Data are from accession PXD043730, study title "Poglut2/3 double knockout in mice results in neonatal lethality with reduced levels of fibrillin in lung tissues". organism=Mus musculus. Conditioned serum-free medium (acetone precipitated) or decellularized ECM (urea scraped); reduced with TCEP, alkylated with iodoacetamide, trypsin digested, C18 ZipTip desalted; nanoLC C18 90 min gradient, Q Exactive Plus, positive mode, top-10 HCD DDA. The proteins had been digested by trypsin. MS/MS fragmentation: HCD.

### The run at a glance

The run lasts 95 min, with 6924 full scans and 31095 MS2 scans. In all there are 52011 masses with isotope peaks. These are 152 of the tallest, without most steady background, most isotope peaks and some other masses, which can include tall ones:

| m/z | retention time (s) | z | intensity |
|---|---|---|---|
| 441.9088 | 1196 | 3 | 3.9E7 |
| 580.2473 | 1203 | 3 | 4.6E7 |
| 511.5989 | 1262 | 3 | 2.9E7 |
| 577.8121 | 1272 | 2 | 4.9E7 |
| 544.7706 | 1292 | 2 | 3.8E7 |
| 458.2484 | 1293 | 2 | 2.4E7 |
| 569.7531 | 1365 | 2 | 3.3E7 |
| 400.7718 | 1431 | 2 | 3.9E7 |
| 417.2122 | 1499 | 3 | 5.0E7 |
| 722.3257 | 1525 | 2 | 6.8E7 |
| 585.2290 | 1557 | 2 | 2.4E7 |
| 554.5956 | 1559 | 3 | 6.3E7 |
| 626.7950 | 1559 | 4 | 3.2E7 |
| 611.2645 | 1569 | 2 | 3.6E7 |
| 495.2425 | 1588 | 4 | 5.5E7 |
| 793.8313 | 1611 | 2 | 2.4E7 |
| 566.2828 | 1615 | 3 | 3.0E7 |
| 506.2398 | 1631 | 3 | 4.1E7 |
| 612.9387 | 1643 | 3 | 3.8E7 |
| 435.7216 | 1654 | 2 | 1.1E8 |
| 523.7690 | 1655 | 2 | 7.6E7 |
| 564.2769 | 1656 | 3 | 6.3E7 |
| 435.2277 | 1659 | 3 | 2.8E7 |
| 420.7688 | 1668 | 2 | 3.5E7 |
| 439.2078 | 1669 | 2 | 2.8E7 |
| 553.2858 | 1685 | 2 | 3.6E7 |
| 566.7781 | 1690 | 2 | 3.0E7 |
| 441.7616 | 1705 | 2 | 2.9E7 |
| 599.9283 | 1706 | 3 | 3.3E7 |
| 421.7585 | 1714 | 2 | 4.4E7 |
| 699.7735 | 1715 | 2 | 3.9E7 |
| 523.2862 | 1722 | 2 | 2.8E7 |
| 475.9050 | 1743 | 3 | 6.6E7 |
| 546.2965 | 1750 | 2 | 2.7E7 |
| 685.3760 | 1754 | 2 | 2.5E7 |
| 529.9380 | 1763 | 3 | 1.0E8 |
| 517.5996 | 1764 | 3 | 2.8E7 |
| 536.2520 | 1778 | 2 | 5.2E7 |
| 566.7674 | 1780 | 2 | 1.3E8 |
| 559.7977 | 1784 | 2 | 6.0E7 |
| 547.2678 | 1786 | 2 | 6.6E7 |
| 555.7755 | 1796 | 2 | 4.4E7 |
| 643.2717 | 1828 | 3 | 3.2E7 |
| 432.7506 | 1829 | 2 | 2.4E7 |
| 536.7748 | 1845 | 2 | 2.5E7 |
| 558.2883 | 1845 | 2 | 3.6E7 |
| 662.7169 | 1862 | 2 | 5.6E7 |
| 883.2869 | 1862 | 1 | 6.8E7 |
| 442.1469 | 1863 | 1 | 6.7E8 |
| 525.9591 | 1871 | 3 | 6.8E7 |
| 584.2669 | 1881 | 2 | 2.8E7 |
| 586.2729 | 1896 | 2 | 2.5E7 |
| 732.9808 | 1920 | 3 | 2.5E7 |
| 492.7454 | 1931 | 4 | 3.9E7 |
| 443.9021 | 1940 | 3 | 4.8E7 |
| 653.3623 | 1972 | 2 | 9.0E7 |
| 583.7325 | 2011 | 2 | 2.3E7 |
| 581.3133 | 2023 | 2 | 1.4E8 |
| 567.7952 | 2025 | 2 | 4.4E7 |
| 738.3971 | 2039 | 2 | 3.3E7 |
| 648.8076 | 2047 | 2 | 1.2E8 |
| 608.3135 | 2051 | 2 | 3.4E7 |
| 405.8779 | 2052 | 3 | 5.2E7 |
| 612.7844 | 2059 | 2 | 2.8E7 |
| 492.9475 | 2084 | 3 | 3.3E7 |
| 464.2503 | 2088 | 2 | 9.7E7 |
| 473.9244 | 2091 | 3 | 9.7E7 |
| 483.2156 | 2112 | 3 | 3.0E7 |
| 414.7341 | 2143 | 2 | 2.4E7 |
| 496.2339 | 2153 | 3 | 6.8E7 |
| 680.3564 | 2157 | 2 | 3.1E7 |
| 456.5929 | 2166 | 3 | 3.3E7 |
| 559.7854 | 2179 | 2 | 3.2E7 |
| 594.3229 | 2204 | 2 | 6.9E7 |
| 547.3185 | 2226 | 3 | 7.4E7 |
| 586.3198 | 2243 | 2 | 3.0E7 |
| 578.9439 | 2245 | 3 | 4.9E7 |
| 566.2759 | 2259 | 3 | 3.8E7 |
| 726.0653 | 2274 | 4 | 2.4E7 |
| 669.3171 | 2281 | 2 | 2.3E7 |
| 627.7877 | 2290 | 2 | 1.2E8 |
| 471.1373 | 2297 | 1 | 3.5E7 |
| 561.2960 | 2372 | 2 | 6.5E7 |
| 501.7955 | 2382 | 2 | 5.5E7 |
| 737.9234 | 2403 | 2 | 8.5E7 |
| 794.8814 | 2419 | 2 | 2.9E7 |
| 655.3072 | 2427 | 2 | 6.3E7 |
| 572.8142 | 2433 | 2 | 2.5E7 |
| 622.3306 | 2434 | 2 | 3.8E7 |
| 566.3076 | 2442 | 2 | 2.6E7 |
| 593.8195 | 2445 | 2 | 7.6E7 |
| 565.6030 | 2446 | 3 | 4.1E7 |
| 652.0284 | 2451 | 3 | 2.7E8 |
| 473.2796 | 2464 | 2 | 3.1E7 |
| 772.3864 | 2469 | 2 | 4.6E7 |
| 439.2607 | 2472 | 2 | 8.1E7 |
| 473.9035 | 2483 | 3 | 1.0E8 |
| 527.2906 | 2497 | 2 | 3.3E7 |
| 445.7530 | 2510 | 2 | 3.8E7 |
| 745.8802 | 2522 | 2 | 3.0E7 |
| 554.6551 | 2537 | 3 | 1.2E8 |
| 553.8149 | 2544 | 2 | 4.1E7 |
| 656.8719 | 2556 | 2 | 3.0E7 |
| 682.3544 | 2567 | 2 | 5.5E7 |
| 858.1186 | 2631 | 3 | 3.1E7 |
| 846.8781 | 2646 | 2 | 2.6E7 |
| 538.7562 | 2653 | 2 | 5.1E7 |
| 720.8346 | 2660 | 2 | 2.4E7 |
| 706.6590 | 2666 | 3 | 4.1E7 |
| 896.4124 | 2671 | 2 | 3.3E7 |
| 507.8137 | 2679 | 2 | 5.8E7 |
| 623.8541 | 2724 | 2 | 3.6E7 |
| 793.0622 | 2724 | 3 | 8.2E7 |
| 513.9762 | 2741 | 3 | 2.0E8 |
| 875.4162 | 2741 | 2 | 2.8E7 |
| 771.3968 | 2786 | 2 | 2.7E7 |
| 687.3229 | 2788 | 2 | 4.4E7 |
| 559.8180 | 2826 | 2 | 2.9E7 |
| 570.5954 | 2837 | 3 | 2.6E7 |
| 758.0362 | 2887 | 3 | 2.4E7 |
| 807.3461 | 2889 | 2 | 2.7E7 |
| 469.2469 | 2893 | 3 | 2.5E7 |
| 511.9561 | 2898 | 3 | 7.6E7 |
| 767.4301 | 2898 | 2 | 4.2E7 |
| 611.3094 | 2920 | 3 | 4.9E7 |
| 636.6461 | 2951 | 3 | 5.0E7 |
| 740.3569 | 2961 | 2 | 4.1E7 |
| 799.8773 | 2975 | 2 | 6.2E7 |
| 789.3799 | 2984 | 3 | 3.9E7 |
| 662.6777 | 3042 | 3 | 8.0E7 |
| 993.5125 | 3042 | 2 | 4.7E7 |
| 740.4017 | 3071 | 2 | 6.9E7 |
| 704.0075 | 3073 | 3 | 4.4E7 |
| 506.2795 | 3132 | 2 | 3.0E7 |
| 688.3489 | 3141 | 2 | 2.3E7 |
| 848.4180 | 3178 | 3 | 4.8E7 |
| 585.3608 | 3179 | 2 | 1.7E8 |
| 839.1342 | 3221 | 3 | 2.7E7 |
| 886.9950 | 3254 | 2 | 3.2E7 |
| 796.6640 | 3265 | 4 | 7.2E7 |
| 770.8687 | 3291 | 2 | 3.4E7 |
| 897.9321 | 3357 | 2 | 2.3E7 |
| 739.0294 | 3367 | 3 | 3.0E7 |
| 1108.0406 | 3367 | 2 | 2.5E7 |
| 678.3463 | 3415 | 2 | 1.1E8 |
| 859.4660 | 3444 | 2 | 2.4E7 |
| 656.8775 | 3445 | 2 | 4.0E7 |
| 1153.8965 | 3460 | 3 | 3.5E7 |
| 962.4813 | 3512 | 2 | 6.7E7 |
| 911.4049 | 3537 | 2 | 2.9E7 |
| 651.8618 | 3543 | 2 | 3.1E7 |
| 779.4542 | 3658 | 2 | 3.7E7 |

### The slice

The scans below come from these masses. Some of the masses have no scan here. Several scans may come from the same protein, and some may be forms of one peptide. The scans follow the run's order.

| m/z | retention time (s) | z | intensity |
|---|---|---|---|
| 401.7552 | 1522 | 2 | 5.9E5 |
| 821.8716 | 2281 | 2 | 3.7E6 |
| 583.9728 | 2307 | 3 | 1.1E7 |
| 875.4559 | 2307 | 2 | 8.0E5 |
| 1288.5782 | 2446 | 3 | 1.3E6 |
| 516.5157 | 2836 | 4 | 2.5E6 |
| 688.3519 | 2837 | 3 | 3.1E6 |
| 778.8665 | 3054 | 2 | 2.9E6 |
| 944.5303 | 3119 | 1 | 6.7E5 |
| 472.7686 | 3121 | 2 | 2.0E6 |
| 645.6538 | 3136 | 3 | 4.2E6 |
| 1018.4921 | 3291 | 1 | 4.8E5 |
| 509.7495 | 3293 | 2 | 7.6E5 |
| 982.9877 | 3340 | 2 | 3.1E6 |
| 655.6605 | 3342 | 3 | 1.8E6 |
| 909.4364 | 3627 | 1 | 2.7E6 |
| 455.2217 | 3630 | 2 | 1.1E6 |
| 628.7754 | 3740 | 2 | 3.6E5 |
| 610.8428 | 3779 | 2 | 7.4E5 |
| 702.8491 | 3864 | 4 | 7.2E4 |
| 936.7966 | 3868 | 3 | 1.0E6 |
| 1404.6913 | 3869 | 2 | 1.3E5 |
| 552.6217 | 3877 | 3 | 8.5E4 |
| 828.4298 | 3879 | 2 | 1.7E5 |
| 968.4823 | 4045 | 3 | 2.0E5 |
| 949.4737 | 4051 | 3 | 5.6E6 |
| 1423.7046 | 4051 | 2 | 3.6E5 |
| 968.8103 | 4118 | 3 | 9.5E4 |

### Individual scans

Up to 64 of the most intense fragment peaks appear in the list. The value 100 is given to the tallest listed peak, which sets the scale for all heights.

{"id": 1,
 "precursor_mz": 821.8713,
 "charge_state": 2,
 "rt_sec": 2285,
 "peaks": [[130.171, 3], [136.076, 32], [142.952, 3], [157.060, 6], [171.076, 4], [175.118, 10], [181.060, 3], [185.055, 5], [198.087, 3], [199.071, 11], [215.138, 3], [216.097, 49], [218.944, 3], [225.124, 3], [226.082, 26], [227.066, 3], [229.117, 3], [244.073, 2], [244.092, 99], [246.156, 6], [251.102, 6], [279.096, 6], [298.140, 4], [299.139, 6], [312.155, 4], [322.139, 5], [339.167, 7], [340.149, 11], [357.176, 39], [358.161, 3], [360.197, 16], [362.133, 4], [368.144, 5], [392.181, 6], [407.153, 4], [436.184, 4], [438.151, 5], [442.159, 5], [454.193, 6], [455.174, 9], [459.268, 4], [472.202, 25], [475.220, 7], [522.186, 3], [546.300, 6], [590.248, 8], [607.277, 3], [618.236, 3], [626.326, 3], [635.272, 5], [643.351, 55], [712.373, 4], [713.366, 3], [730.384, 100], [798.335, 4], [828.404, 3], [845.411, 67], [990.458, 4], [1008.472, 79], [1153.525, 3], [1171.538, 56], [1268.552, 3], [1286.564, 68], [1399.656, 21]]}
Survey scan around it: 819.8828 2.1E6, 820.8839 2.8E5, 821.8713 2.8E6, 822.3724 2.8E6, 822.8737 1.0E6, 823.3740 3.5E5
Proposed peptides:
  NELDYYDSPSVNAR: very high, 99%
Protein: Alpha-actinin-1 (Actn1, Q7TPR4)
Annotated peaks: {"y1+": 175.118, "y2+": 246.156, "y3+": 360.197, "y4+": 459.268, "y5+": 546.300, "y6+": 643.351, "y7+": 730.384, "y8+": 845.411, "y9+": 1008.472, "y10+": 1171.538, "y11+": 1286.564, "y12+": 1399.656, "b2+": 244.092, "b3+": 357.176, "b4+": 472.202, "b5+": 635.272, "b6+": 798.335, "y6-NH3+": 626.326, "y7-H2O+": 712.373, "y7-NH3+": 713.366, "y9-H2O+": 990.458, "y10-H2O+": 1153.525, "y11-H2O+": 1268.552, "b2-H2O+": 226.082, "b2-NH3+": 227.066, "b3-H2O+": 339.167, "b3-NH3+": 340.149, "b4-H2O+": 454.193, "b4-NH3+": 455.174, "b5-NH3+": 618.236, "a2+": 216.097, "int LD": 229.117, "int DY-CO": 251.102, "int DY": 279.096, "int ELD": 358.161, "int LDY": 392.181, "int DYY": 442.159, "imm Y": 136.076}

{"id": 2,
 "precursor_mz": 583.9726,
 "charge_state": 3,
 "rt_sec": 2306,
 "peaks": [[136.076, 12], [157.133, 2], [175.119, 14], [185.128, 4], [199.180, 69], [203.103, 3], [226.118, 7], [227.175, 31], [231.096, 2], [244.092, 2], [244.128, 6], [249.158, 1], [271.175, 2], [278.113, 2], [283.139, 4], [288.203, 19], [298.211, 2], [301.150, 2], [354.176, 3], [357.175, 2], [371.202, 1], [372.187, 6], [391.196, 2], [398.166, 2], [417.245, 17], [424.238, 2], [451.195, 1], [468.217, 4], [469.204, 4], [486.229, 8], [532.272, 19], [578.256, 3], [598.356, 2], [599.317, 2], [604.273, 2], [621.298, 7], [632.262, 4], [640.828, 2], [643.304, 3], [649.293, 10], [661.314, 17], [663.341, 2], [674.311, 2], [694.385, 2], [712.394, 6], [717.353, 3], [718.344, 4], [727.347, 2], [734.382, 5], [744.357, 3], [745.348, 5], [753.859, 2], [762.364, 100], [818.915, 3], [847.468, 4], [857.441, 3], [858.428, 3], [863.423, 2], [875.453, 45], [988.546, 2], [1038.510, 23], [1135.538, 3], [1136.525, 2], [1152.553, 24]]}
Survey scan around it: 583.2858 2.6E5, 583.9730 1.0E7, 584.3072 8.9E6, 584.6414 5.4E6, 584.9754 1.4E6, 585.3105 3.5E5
Proposed peptides:
  ILAGDKNYITEDELR: very high, 99%
Protein: Alpha-actinin-1 (Actn1, Q7TPR4)
Annotated peaks: {"y1+": 175.119, "y2+": 288.203, "y3+": 417.245, "y4+": 532.272, "y5+": 661.314, "y6+": 762.364, "y8+": 1038.510, "y9+": 1152.553, "y10++": 640.828, "y14++": 818.915, "b2+": 227.175, "b3+": 298.211, "b6+": 598.356, "b7+": 712.394, "b8+": 875.453, "b9+": 988.546, "y2-NH3+": 271.175, "y5-H2O+": 643.304, "y6-H2O+": 744.357, "y12-NH3++": 718.344, "y13-NH3++": 753.859, "b7-H2O+": 694.385, "b8-NH3+": 858.428, "a2+": 199.180, "a8+": 847.468, "int LA-CO": 157.133, "int LA": 185.128, "int TE-CO": 203.103, "int TE": 231.096, "int AGD": 244.092, "int DK": 244.128, "int NY": 278.113, "int GDK": 301.150, "int LAGD": 357.175, "int AGDK": 372.187, "int NYI": 391.196, "imm Y": 136.076}

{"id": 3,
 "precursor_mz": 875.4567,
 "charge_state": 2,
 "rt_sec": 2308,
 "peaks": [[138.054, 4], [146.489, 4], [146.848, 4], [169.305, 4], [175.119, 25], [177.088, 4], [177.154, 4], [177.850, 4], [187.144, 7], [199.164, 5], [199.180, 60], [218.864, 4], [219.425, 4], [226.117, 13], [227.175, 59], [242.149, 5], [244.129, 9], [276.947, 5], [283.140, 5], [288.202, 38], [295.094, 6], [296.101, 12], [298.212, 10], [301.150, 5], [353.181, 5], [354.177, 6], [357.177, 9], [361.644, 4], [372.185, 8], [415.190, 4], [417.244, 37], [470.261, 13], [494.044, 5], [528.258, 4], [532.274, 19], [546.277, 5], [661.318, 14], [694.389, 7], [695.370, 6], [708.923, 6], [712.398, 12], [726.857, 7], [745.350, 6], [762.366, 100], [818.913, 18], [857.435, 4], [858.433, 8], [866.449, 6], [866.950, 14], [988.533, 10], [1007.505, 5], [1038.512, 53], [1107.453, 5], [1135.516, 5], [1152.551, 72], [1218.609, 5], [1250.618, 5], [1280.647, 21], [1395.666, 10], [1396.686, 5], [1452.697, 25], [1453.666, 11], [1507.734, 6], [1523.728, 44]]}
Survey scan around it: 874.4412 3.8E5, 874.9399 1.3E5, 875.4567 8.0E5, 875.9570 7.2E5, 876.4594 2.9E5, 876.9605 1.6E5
Same neutral mass as scan 2, at another charge and at about the same time. Recurring here: scan 2's y2+, y3+, y4+, y5+, y6+, y8+, y9+ and y14++.
Proposed peptides:
  ILAGDKNYITEDELR: very high, 99%
Protein: Alpha-actinin-1 (Actn1, Q7TPR4)
Annotated peaks: {"y1+": 175.119, "y2+": 288.202, "y3+": 417.244, "y4+": 532.274, "y5+": 661.318, "y6+": 762.366, "y8+": 1038.512, "y9+": 1152.551, "y10+": 1280.647, "y11+": 1395.666, "y12+": 1452.697, "y12++": 726.857, "y13+": 1523.728, "y14++": 818.913, "b2+": 227.175, "b3+": 298.212, "b5+": 470.261, "b7+": 712.398, "b9+": 988.533, "y9-NH3+": 1135.516, "b7-H2O+": 694.389, "b7-NH3+": 695.370, "b8-NH3+": 858.433, "a2+": 199.180, "precursor-H2O++": 866.449, "precursor-NH3++": 866.950, "int LAG": 242.149, "int DK": 244.129, "int GDK": 301.150, "int LAGD": 357.177, "int AGDK": 372.185, "int GDKN": 415.190}

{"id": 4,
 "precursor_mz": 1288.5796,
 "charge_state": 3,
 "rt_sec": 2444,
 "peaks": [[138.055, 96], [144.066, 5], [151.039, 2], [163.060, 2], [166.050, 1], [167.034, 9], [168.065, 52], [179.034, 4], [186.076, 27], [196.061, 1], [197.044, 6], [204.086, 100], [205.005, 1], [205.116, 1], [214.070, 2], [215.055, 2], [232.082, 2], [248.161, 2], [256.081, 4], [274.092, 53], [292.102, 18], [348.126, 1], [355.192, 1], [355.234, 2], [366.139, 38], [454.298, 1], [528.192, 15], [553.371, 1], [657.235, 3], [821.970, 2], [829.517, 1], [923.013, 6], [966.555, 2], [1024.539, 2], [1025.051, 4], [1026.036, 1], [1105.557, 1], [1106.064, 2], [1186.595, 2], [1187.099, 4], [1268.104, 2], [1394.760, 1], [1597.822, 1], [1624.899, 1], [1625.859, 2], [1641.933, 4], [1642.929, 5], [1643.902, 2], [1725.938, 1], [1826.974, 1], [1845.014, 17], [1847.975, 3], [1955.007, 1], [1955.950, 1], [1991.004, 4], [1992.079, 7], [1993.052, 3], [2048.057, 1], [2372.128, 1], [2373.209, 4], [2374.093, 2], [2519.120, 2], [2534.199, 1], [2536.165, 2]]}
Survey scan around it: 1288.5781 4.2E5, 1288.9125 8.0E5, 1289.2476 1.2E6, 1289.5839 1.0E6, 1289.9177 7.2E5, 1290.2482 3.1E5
Proposed peptides:
  LLQVVYLHSNNITK plus an N-glycan near 2222 Da; its composition is open: high, 90%
Protein: Biglycan (Bgn, P28653)
Annotated peaks: {"y2+": 248.161, "b3+": 355.234, "b4+": 454.298, "b5+": 553.371, "b7+": 829.517, "ox HexNAc fragment": 138.055, "ox HexNAc fragment": 144.066, "ox HexNAc-2H2O": 168.065, "ox HexNAc-H2O": 186.076, "ox HexNAc": 204.086, "ox NeuAc-H2O": 274.092, "ox NeuAc": 292.102, "ox HexHexNAc": 366.139, "ox Hex2HexNAc": 528.192, "ox HexHexNAcNeuAc": 657.235, "Y1++": 923.013, "Y4++": 1186.595, "Y0+": 1641.933, "Y1+": 1845.014, "Y4++ isotope": 1187.099, "Y0+ isotope": 1642.929}

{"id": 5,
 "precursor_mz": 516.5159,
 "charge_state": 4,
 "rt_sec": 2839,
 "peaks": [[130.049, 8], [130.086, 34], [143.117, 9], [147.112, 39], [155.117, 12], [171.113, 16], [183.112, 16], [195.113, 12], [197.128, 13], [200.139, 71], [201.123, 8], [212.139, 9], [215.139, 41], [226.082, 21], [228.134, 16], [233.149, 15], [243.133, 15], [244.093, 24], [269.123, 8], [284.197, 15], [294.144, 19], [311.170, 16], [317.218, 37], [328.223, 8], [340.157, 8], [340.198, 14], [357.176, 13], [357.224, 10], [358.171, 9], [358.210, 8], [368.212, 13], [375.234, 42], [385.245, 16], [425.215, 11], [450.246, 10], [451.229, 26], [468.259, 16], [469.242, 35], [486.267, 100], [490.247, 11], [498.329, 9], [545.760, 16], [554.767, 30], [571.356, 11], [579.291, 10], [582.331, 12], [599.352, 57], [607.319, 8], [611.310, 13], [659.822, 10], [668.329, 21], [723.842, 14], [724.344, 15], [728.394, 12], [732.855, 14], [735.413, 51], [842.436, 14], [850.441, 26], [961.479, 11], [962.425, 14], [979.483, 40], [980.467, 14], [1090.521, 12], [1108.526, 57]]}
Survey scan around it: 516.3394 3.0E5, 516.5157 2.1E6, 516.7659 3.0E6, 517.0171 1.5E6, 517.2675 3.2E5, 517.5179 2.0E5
Proposed peptides:
  KAGTQIENIEEDFRDGLK: very high, 99%
Protein: Alpha-actinin-1 (Actn1, Q7TPR4)
Annotated peaks: {"y1+": 147.112, "y3+": 317.218, "y6+": 735.413, "y6++": 368.212, "y7+": 850.441, "y8+": 979.483, "y8++": 490.247, "y9+": 1108.526, "y9++": 554.767, "y10++": 611.310, "y11++": 668.329, "y12++": 732.855, "b2+": 200.139, "b4+": 358.210, "b5+": 486.267, "b6+": 599.352, "b7+": 728.394, "b8+": 842.436, "y1-NH3+": 130.086, "y8-H2O+": 961.479, "y9-H2O+": 1090.521, "y9-H2O++": 545.760, "y11-NH3++": 659.822, "y12-H2O++": 723.842, "y12-NH3++": 724.344, "b2-NH3+": 183.112, "b4-H2O+": 340.198, "b5-H2O+": 468.259, "b5-NH3+": 469.242, "a6+": 571.356, "int GL-CO": 143.117, "int GL": 171.113, "int IE-CO": 215.139, "int EN-H2O": 226.082, "int NI": 228.134, "int IE": 243.133, "int EN": 244.093, "int IEN": 357.176, "int AGTQ": 358.171}

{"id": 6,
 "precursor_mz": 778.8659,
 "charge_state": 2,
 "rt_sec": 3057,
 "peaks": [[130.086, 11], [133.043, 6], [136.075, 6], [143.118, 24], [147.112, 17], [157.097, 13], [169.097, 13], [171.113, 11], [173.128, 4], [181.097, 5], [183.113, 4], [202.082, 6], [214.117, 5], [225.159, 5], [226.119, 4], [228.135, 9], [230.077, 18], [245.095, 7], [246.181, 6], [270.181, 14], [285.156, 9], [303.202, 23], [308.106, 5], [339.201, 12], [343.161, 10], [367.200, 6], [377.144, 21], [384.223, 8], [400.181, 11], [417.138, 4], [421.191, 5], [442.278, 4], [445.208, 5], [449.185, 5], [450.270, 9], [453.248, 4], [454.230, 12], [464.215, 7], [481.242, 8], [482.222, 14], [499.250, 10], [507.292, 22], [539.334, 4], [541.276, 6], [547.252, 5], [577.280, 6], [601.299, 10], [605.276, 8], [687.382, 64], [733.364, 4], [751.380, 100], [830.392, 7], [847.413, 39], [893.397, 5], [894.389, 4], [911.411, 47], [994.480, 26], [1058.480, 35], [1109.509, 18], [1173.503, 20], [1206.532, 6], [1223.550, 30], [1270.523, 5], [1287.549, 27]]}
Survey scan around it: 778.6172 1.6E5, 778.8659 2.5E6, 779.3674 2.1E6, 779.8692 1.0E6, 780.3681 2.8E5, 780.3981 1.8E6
Proposed peptides:
  VGINDFC[Carbamidomethyl]PM[Oxidation]GFGVK: very high, 99%
Protein: Biglycan (Bgn, P28653)
Annotated peaks: {"y1+": 147.112, "y2+": 246.181, "y3+": 303.202, "y4+": 450.270, "y5+": 507.292, "y7+": 751.380, "y8+": 911.411, "y9+": 1058.480, "y10+": 1173.503, "y11+": 1287.549, "b2+": 157.097, "b3+": 270.181, "b4+": 384.223, "b5+": 499.250, "y1-NH3+": 130.086, "y7-CH4SO+": 687.382, "y8-CH4SO+": 847.413, "y8-NH3+": 894.389, "y9-CH4SO+": 994.480, "y10-CH4SO+": 1109.509, "y11-CH4SO+": 1223.550, "y11-NH3+": 1270.523, "b4-NH3+": 367.200, "b5-H2O+": 481.242, "b5-NH3+": 482.222, "int GI-CO": 143.118, "int GI": 171.113, "int ND-CO": 202.082, "int IN": 228.135, "int ND": 230.077, "int PM[Oxidation]": 245.095, "int GIN": 285.156, "int FC[Carbamidomethyl]": 308.106, "int IND": 343.161, "int NDF": 377.144, "int GIND": 400.181, "int PM[Oxidation]GF": 449.185, "int PM[Oxidation]GFGV": 605.276, "imm C(cam)": 133.043}

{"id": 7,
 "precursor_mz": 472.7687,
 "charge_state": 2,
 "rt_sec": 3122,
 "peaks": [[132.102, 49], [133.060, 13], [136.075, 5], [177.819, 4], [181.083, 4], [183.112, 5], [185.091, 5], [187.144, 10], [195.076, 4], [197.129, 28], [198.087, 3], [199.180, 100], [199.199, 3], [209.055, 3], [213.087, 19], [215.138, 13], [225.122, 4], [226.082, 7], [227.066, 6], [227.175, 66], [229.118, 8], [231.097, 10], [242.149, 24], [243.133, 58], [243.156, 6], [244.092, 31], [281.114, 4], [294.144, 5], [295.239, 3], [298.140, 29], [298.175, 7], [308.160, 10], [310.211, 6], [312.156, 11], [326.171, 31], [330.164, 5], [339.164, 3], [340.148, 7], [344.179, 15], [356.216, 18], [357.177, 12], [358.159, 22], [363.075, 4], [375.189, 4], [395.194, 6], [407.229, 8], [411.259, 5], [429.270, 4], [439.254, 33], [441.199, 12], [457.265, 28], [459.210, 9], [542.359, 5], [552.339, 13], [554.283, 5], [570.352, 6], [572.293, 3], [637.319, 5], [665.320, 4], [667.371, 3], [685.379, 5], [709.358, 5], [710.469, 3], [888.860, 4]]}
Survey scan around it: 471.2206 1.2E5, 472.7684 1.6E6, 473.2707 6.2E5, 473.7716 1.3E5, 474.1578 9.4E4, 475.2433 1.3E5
Proposed peptides:
  LLETIDQL: very high, 99%
Protein: Alpha-actinin-1 (Actn1, Q7TPR4) (or a close relative)
Annotated peaks: {"y1+": 132.102, "y3+": 375.189, "b2+": 227.175, "b3+": 356.216, "b4+": 457.265, "b5+": 570.352, "b6+": 685.379, "y2-H2O+": 242.149, "y2-NH3+": 243.133, "y3-H2O+": 357.177, "y3-NH3+": 358.159, "y5-NH3+": 572.293, "b4-H2O+": 439.254, "b5-H2O+": 552.339, "b6-H2O+": 667.371, "a2+": 199.180, "a4+": 429.270, "int TI-CO": 187.144, "int TI-H2O": 197.129, "int ET-H2O": 213.087, "int TI": 215.138, "int ID": 229.118, "int ET": 231.097, "int DQ": 244.092, "int TID-H2O": 312.156, "int LET-H2O": 326.171, "int TID": 330.164, "int LET": 344.179, "int ETID": 459.210}

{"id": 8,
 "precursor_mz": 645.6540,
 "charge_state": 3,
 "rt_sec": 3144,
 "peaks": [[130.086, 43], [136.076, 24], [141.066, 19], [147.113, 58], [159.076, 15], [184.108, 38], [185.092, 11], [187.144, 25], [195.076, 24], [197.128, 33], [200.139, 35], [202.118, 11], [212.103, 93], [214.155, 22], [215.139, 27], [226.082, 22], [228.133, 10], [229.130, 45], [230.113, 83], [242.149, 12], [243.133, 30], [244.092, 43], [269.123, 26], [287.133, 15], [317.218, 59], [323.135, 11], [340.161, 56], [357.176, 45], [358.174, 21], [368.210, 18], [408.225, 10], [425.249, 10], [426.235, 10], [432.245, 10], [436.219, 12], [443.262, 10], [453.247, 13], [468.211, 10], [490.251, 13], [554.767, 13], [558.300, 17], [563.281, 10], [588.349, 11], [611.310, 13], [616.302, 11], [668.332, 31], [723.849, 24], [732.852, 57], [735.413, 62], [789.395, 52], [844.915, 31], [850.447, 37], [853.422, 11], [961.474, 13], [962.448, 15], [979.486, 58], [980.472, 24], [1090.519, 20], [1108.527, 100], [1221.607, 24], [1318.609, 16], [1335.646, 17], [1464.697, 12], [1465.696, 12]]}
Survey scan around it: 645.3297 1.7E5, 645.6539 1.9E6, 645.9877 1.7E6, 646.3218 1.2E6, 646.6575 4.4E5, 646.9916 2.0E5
Compared with scan 5, the neutral mass is about 128.09 Da lighter. Shared peaks include that scan's y7+, y8+, y8++, y9+, y9++, y10++, y11++ and y12++. Moved by the same mass: scan 5's b4+ to 230.113 (b3+ here), b5+ to 358.174 (b4+ here).
Proposed peptides:
  AGTQIENIEEDFRDGLK: very high, 99%
Protein: Alpha-actinin-1 (Actn1, Q7TPR4)
Annotated peaks: {"y1+": 147.113, "y3+": 317.218, "y4+": 432.245, "y5+": 588.349, "y6+": 735.413, "y6++": 368.210, "y7+": 850.447, "y8+": 979.486, "y8++": 490.251, "y9+": 1108.527, "y9++": 554.767, "y10+": 1221.607, "y10++": 611.310, "y11+": 1335.646, "y11++": 668.332, "y12+": 1464.697, "y12++": 732.852, "y13++": 789.395, "y14++": 853.422, "b3+": 230.113, "b4+": 358.174, "y1-NH3+": 130.086, "y8-H2O+": 961.474, "y8-NH3+": 962.448, "y9-H2O+": 1090.519, "y12-H2O++": 723.849, "y14-NH3++": 844.915, "b3-H2O+": 212.103, "b4-H2O+": 340.161, "b5-H2O+": 453.247, "a3+": 202.118, "int GT-H2O": 141.066, "int GT": 159.076, "int NI-CO": 200.139, "int QI-CO": 214.155, "int IE-CO": 215.139, "int EN-H2O": 226.082, "int NI": 228.133, "int QI": 242.149, "int IE": 243.133, "int EN": 244.092, "int GTQ-H2O": 269.123, "int GTQ": 287.133, "int IEN": 357.176, "y12+ isotope": 1465.696}

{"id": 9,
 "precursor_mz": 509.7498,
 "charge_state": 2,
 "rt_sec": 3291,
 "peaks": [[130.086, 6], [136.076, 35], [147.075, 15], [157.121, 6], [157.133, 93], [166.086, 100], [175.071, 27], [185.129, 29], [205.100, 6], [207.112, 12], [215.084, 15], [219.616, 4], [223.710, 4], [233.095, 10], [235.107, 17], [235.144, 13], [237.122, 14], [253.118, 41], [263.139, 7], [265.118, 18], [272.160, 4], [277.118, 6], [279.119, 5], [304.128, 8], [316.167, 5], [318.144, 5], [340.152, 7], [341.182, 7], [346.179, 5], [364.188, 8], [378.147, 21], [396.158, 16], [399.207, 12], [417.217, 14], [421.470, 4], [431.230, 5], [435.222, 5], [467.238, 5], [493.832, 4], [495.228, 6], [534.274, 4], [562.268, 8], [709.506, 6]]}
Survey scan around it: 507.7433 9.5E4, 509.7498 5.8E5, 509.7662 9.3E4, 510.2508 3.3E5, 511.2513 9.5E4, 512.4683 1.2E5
Proposed peptides:
  AIMTYVSSF: very high, 99%
Protein: Alpha-actinin-1 (Actn1, Q7TPR4) (or a close relative)
Annotated peaks: {"y1+": 166.086, "y2+": 253.118, "y3+": 340.152, "b2+": 185.129, "b3+": 316.167, "b4+": 417.217, "y2-H2O+": 235.107, "b4-H2O+": 399.207, "b5-H2O+": 562.268, "a2+": 157.133, "int SS-CO": 147.075, "int SS": 175.071, "int MT-CO": 205.100, "int MT-H2O": 215.084, "int MT": 233.095, "int YV-CO": 235.144, "int TY-CO": 237.122, "int YV": 263.139, "int TY": 265.118, "int IMT": 346.179, "int TYV": 364.188, "int MTY-H2O": 378.147, "int MTY": 396.158, "int MTYV": 495.228, "imm Y": 136.076}

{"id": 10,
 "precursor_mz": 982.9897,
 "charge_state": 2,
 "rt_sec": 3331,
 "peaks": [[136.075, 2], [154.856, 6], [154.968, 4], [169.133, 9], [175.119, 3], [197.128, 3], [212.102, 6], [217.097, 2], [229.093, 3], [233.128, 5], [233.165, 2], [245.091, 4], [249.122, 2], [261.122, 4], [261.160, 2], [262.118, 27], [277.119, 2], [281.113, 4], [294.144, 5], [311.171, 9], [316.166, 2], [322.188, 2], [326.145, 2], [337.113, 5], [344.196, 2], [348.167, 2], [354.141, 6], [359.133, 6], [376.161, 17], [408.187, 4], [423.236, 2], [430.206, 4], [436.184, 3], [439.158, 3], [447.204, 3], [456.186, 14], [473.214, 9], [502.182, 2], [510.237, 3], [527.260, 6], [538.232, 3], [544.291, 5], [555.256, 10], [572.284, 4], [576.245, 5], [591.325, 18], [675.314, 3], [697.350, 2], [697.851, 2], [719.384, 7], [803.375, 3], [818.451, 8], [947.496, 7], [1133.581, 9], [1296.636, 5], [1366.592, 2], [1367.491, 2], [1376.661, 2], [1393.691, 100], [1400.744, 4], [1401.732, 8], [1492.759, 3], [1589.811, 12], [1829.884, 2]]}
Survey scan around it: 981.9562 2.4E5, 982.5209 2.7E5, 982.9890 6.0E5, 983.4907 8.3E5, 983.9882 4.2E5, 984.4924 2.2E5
Proposed peptides:
  FNNPVPYWEVQPATFR: very high, 99%
Protein: Biglycan (Bgn, P28653)
Annotated peaks: {"y1+": 175.119, "y2+": 322.188, "y3+": 423.236, "y5+": 591.325, "y6+": 719.384, "y7+": 818.451, "y8+": 947.496, "y9+": 1133.581, "y10+": 1296.636, "y11+": 1393.691, "y11++": 697.350, "y12+": 1492.759, "y13+": 1589.811, "b2+": 262.118, "b3+": 376.161, "b4+": 473.214, "b5+": 572.284, "y11-NH3+": 1376.661, "b2-NH3+": 245.091, "b3-NH3+": 359.133, "b4-NH3+": 456.186, "b5-NH3+": 555.256, "a3+": 348.167, "a5+": 544.291, "int PV-CO": 169.133, "int PV": 197.128, "int NP": 212.102, "int NN": 229.093, "int PY-CO": 233.128, "int TF": 249.122, "int PY": 261.122, "int NPV": 311.171, "int NNP": 326.145, "int PYW": 447.204, "int PYWE": 576.245, "int PYWEV": 675.314, "int PYWEVQ": 803.375, "imm Y": 136.075, "y11++ isotope": 697.851}

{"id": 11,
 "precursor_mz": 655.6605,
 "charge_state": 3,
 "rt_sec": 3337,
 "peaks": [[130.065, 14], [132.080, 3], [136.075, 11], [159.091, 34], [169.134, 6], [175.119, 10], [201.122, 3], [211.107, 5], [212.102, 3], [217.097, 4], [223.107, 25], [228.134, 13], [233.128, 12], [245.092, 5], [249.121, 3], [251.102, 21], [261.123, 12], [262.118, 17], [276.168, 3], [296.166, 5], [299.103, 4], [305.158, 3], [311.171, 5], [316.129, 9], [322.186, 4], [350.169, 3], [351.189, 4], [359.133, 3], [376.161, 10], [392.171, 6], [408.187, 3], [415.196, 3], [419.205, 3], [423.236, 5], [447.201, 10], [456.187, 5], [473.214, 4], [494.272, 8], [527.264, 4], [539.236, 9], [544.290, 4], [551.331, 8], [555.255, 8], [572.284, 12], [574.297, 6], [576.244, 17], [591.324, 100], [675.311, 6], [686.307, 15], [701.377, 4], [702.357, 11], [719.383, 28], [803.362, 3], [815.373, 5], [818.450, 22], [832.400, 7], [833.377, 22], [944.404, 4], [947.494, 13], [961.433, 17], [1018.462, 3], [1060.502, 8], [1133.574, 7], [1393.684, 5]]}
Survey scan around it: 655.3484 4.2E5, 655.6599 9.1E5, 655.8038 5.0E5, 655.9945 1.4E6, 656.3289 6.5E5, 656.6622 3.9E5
Same neutral mass as scan 10, in a different charge state and at about the same time. The peaks in common include that scan's y2+, y3+, y5+, y6+, y7+, y8+, y9+ and y11+.
Proposed peptides:
  FNNPVPYWEVQPATFR: very high, 99%
Protein: Biglycan (Bgn, P28653)
Annotated peaks: {"y1+": 175.119, "y2+": 322.186, "y3+": 423.236, "y4+": 494.272, "y5+": 591.324, "y5++": 296.166, "y6+": 719.383, "y7+": 818.450, "y8+": 947.494, "y9+": 1133.574, "y11+": 1393.684, "b2+": 262.118, "b3+": 376.161, "b4+": 473.214, "b5+": 572.284, "b7+": 832.400, "y2-NH3+": 305.158, "y5-NH3+": 574.297, "y6-H2O+": 701.377, "y6-NH3+": 702.357, "y6-H2O++": 351.189, "b2-NH3+": 245.092, "b3-NH3+": 359.133, "b4-NH3+": 456.187, "b5-NH3+": 555.255, "b7-NH3+": 815.373, "a5+": 544.290, "int NP": 212.102, "int VQ": 228.134, "int PY-CO": 233.128, "int TF": 249.121, "int PY": 261.123, "int NPV": 311.171, "int WE": 316.129, "int WEV": 415.196, "int PYW": 447.201, "int PYWE": 576.244, "int PYWEV": 675.311, "imm Y": 136.075, "imm W": 159.091}

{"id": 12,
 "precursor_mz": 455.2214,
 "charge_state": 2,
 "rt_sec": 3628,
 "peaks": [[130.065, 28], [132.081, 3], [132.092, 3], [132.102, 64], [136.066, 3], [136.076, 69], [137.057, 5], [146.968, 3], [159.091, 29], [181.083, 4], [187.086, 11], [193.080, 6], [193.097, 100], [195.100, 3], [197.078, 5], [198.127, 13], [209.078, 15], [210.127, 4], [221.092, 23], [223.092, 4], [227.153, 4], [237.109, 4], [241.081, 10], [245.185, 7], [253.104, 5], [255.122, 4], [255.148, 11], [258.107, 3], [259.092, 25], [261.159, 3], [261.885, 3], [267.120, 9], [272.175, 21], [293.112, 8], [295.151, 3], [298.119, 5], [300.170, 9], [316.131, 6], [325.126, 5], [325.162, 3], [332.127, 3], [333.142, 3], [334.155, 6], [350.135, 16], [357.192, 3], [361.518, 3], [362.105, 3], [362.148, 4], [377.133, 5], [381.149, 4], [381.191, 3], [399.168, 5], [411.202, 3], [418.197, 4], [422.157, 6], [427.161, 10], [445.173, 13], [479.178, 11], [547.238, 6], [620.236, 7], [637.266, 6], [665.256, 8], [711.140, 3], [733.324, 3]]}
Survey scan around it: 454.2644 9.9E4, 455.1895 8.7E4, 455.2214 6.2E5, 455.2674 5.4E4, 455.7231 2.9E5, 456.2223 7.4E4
Proposed peptides:
  GYEEWLL: high, 90%
Protein: Alpha-actinin-1 (Actn1, Q7TPR4) (or a close relative)
Annotated peaks: {"y1+": 132.102, "y2+": 245.185, "b2+": 221.092, "b3+": 350.135, "b4+": 479.178, "b5+": 665.256, "b3-H2O+": 332.127, "a2+": 193.097, "a5+": 637.266, "int EE-H2O": 241.081, "int EE": 259.092, "int WL-CO": 272.175, "int YE": 293.112, "int EW-H2O": 298.119, "int WL": 300.170, "int EW": 316.131, "int YEE": 422.157, "int EEW-H2O": 427.161, "int EEW": 445.173, "imm Y": 136.076, "imm W": 159.091}

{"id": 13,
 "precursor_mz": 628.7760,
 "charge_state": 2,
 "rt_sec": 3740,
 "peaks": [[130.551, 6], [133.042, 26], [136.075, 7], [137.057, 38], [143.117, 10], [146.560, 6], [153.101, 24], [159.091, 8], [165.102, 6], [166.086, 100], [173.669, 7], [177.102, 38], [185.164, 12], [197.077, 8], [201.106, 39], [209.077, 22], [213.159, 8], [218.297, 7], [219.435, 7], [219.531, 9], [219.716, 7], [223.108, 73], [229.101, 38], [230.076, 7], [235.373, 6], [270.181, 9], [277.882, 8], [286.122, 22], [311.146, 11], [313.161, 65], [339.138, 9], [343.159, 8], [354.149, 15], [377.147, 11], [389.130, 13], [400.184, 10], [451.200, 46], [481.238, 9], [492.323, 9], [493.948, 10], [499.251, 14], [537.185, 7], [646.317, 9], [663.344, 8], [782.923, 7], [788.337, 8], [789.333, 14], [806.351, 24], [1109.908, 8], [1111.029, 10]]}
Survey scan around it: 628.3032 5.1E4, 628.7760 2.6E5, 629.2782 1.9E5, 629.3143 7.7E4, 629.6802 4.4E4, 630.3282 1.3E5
Against scan 6, the neutral mass is about 300.18 Da lighter. Recurring here: that scan's b3+ and b5+. Moved by the same mass: that scan's y7+ to 451.200 (y4+ here).
Proposed peptides:
  VGINDFC[Carbamidomethyl]PMGF: very high, 99%
Protein: Biglycan (Bgn, P28653)
Annotated peaks: {"y1+": 166.086, "y2+": 223.108, "y3+": 354.149, "y4+": 451.200, "b3+": 270.181, "b5+": 499.251, "b6+": 646.317, "b7+": 806.351, "b5-H2O+": 481.238, "b7-H2O+": 788.337, "int PMG": 286.122, "int IND": 343.159, "int NDF": 377.147, "int C[Carbamidomethyl]PM": 389.130, "int GIND": 400.184, "imm C(cam)": 133.042}

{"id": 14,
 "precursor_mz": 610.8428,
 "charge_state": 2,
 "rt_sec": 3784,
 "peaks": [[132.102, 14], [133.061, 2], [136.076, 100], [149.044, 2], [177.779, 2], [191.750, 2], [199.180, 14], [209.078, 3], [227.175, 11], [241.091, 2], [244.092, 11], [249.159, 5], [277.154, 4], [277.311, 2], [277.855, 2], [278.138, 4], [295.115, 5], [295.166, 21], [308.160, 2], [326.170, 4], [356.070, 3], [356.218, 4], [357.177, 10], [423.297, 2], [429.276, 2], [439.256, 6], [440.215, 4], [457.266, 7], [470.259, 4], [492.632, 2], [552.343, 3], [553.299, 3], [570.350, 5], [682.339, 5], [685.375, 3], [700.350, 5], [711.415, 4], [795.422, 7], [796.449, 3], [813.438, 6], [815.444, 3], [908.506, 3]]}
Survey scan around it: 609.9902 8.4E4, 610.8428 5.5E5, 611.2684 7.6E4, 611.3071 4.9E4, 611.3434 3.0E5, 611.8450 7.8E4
Compared with scan 7, this peptide measures about 276.15 Da heavier. Shared peaks include that scan's b2+, b3+, b4+, b5+, b6+ and y1+.
Proposed peptides:
  LLETIDQLYL: very high, 99%
Protein: Alpha-actinin-1 (Actn1, Q7TPR4)
Annotated peaks: {"y1+": 132.102, "y2+": 295.166, "b2+": 227.175, "b3+": 356.218, "b4+": 457.266, "b5+": 570.350, "b6+": 685.375, "b7+": 813.438, "y2-H2O+": 277.154, "b4-H2O+": 439.256, "b5-H2O+": 552.343, "b7-H2O+": 795.422, "b8-H2O+": 908.506, "a2+": 199.180, "int DQ": 244.092, "int IDQ": 357.177, "int IDQL": 470.259, "imm Y": 136.076}

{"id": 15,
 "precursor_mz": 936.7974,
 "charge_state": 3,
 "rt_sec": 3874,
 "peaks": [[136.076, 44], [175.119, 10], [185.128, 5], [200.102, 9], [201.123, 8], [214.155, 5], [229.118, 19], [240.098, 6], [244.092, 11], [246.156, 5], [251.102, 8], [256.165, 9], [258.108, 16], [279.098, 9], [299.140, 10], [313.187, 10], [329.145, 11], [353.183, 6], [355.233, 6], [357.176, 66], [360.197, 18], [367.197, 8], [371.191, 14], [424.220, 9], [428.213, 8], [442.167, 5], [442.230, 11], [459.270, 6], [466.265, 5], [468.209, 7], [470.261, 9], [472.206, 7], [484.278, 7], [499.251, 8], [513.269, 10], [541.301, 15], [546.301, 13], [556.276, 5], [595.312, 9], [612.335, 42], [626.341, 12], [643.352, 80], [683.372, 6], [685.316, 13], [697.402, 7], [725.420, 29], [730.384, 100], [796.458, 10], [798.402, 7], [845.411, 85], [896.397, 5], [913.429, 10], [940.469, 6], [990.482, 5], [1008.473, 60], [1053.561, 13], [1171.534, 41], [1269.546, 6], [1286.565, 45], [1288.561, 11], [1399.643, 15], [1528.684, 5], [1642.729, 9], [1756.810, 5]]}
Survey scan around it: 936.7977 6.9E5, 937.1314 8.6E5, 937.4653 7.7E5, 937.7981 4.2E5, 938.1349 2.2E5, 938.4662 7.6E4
Compared with scan 1, this peptide measures about 1165.64 Da heavier. Shared peaks include that scan's y5+, y6+, y7+, y8+, y9+, y10+, y11+ and y12+.
Proposed peptides:
  VEQIAAIAQELNELDYYDSPSVNAR: very high, 99%
Protein: Alpha-actinin-1 (Actn1, Q7TPR4)
Annotated peaks: {"y1+": 175.119, "y2+": 246.156, "y3+": 360.197, "y4+": 459.270, "y5+": 546.301, "y6+": 643.352, "y7+": 730.384, "y8+": 845.411, "y9+": 1008.473, "y10+": 1171.534, "y11+": 1286.565, "y12+": 1399.643, "y13+": 1528.684, "y14+": 1642.729, "b2+": 229.118, "b3+": 357.176, "b4+": 470.261, "b5+": 541.301, "b6+": 612.335, "b7+": 725.420, "b8+": 796.458, "b10+": 1053.561, "y11-NH3+": 1269.546, "b6-NH3+": 595.312, "a2+": 201.123, "int IA": 185.128, "int AQ": 200.102, "int EQ-H2O": 240.098, "int NE": 244.092, "int DY-CO": 251.102, "int IAA": 256.165, "int EQ": 258.108, "int DY": 279.098, "int QIA": 313.187, "int AQE": 329.145, "int EQI-H2O": 353.183, "int EQI": 371.191, "int EQIA": 442.230, "int NELD": 472.206, "imm Y": 136.076}

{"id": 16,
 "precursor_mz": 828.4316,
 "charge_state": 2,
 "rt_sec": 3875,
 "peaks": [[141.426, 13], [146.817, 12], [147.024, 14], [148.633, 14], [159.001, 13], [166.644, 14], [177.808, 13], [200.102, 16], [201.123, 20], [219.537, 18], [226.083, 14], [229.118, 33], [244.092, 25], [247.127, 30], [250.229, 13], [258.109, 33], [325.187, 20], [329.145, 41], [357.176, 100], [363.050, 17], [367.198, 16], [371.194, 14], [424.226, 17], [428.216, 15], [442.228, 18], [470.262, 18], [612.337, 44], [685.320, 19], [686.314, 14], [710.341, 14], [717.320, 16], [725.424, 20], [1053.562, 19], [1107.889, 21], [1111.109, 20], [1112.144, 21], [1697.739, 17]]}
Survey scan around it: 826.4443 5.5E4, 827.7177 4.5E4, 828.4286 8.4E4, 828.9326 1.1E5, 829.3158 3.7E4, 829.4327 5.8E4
Relative to scan 15, the neutral mass is about 1152.52 Da lighter. Shared peaks include that scan's b2+, b3+, b4+, b6+, b7+ and b10+. Moved by the same mass: that scan's y12+ to 247.127 (y2+ here).
Proposed peptides:
  VEQIAAIAQELNELD: very high, 99%
Protein: Alpha-actinin-1 (Actn1, Q7TPR4) (or a close relative)
Annotated peaks: {"y2+": 247.127, "b2+": 229.118, "b3+": 357.176, "b4+": 470.262, "b6+": 612.337, "b7+": 725.424, "b10+": 1053.562, "a2+": 201.123, "int AQE": 329.145, "int EQI": 371.194, "int EQIA": 442.228}

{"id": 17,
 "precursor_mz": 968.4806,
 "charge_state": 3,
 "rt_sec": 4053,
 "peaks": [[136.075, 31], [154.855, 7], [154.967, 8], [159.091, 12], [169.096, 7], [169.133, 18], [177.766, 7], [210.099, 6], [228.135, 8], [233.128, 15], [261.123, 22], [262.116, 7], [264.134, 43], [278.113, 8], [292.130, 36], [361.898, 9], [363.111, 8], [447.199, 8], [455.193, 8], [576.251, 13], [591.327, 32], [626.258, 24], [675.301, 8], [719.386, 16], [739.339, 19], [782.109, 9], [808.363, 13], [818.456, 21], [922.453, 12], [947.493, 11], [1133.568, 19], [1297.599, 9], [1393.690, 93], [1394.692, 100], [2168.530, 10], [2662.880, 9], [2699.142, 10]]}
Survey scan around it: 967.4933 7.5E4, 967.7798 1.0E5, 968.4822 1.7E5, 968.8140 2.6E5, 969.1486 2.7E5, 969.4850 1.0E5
Proposed peptides:
  [Carbamidomethyl]-AYYNGISLFNNPVPYWEVQPATFR: low, 40%
Protein: Biglycan (Bgn, P28653), if the peptide is right
Annotated peaks: {"y5+": 591.327, "y6+": 719.386, "y7+": 818.456, "y8+": 947.493, "y9+": 1133.568, "y11+": 1393.690, "b2+": 292.130, "b3+": 455.193, "b5+": 626.258, "b6+": 739.339, "b7-H2O+": 808.363, "b11-NH3+": 1297.599, "a2+": 264.134, "int PA": 169.096, "int VQ": 228.135, "int PY-CO": 233.128, "int PY": 261.123, "int FN": 262.116, "int YN": 278.113, "imm Y": 136.075, "imm W": 159.091, "y11+ isotope": 1394.692}

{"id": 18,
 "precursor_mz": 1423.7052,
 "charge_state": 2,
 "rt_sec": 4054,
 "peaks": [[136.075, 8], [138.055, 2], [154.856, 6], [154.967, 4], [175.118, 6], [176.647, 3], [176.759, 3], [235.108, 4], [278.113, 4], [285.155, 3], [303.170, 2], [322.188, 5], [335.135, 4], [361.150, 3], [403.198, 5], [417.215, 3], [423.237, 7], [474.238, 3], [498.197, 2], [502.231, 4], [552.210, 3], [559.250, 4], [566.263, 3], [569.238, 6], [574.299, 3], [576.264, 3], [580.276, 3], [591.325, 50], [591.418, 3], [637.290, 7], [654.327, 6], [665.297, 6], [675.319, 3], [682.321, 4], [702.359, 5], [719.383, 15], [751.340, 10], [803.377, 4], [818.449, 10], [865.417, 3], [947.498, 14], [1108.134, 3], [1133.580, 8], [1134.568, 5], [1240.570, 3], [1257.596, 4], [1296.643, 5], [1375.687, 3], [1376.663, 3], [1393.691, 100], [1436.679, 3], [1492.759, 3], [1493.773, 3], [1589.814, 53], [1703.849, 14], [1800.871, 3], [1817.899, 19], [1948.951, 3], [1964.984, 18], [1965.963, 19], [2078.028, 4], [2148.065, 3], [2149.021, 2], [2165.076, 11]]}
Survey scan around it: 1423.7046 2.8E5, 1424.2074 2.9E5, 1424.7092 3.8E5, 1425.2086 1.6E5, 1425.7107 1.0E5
Against scan 10, the neutral mass is about 881.43 Da heavier. The peaks in common include that scan's y6+, y7+, y8+, y9+, y10+, y11+, y12+ and y13+. Moved by the same mass: that scan's b3+ to 1257.596 (b11+ here).
Proposed peptides:
  AYYNGISLFNNPVPYWEVQPATFR: very high, 99%
Protein: Biglycan (Bgn, P28653)
Annotated peaks: {"y1+": 175.118, "y2+": 322.188, "y3+": 423.237, "y5+": 591.325, "y6+": 719.383, "y7+": 818.449, "y8+": 947.498, "y9+": 1133.580, "y10+": 1296.643, "y11+": 1393.691, "y12+": 1492.759, "y13+": 1589.814, "y14+": 1703.849, "y15+": 1817.899, "y16+": 1964.984, "y17+": 2078.028, "y18+": 2165.076, "b2+": 235.108, "b5+": 569.238, "b6+": 682.321, "b11+": 1257.596, "y5-NH3+": 574.299, "y6-NH3+": 702.359, "y11-H2O+": 1375.687, "y11-NH3+": 1376.663, "y15-NH3+": 1800.871, "y18-NH3+": 2148.065, "b5-NH3+": 552.210, "b6-NH3+": 665.297, "b7-H2O+": 751.340, "b8-NH3+": 865.417, "b11-NH3+": 1240.570, "b13-NH3+": 1436.679, "a6+": 654.327, "int YN": 278.113, "int NGI": 285.155, "int YNG": 335.135, "int PATF": 417.215, "int YYNG": 498.197, "int PYWEV": 675.319, "int PYWEVQ": 803.377, "imm Y": 136.075, "y12+ isotope": 1493.773}

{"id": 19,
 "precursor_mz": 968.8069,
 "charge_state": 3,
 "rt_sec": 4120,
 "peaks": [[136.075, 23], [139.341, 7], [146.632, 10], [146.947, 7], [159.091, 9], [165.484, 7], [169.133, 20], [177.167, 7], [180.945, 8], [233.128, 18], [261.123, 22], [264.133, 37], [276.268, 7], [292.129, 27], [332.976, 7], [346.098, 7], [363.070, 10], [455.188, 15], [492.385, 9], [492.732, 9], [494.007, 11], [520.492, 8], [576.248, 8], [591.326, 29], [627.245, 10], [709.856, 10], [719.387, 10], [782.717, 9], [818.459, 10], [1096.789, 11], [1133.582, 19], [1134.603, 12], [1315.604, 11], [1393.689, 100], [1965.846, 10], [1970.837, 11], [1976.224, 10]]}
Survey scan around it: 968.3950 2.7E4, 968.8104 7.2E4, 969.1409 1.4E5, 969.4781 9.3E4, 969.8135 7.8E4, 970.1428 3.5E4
Proposed peptides: no peptide assigned

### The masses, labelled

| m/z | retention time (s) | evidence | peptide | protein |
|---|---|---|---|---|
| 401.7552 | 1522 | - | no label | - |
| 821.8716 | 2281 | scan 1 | NELDYYDSPSVNAR | Actn1 |
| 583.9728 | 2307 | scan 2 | ILAGDKNYITEDELR | Actn1 |
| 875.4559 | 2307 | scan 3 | ILAGDKNYITEDELR | Actn1 |
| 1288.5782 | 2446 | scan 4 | LLQVVYLHSNNITK plus an N-glycan near 2222 Da; its composition is open | Bgn |
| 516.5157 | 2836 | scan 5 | KAGTQIENIEEDFRDGLK | Actn1 |
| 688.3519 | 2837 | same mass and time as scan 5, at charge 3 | KAGTQIENIEEDFRDGLK | Actn1 |
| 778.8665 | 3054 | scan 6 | VGINDFC[Carbamidomethyl]PM[Oxidation]GFGVK | Bgn |
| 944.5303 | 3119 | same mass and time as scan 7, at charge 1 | LLETIDQL | Actn1 (or a close relative) |
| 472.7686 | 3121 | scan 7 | LLETIDQL | Actn1 (or a close relative) |
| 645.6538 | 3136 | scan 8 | AGTQIENIEEDFRDGLK | Actn1 |
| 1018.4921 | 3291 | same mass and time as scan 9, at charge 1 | AIMTYVSSF | Actn1 (or a close relative) |
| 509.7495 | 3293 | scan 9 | AIMTYVSSF | Actn1 (or a close relative) |
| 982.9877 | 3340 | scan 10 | FNNPVPYWEVQPATFR | Bgn |
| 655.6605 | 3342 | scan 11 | FNNPVPYWEVQPATFR | Bgn |
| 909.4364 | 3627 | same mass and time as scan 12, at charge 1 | GYEEWLL | Actn1 (or a close relative) |
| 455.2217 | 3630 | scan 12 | GYEEWLL | Actn1 (or a close relative) |
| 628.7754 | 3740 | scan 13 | VGINDFC[Carbamidomethyl]PMGF | Bgn |
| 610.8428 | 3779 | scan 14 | LLETIDQLYL | Actn1 |
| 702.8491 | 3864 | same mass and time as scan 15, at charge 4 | VEQIAAIAQELNELDYYDSPSVNAR | Actn1 |
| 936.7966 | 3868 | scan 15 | VEQIAAIAQELNELDYYDSPSVNAR | Actn1 |
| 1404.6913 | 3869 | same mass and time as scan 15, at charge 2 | VEQIAAIAQELNELDYYDSPSVNAR | Actn1 |
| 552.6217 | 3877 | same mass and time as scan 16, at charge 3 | VEQIAAIAQELNELD | Actn1 (or a close relative) |
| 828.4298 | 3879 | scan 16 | VEQIAAIAQELNELD | Actn1 (or a close relative) |
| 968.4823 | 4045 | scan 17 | [Carbamidomethyl]-AYYNGISLFNNPVPYWEVQPATFR (only a guess) | Bgn, if the peptide is right |
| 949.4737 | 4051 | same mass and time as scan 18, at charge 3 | AYYNGISLFNNPVPYWEVQPATFR | Bgn |
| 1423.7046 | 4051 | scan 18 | AYYNGISLFNNPVPYWEVQPATFR | Bgn |
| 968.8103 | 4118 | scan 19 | no label | - |

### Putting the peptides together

- Scans 1, 2, 3, 5, 7, 8, 9, 12, 14, 15 and 16: 10 peptides of Alpha-actinin-1 (Actn1, Q7TPR4). These scans cover residues 47-64, 237-245, 377-383, 451-475, 503-512 and 835-849 of its 892 residues. 4 of the peptides could also come from a close relative.
- Scans 4, 6, 10, 11, 13 and 18: 5 peptides of Biglycan (Bgn, P28653). These scans cover residues 302-329 and 331-354 of its 369 residues. Scan 17 may belong here too.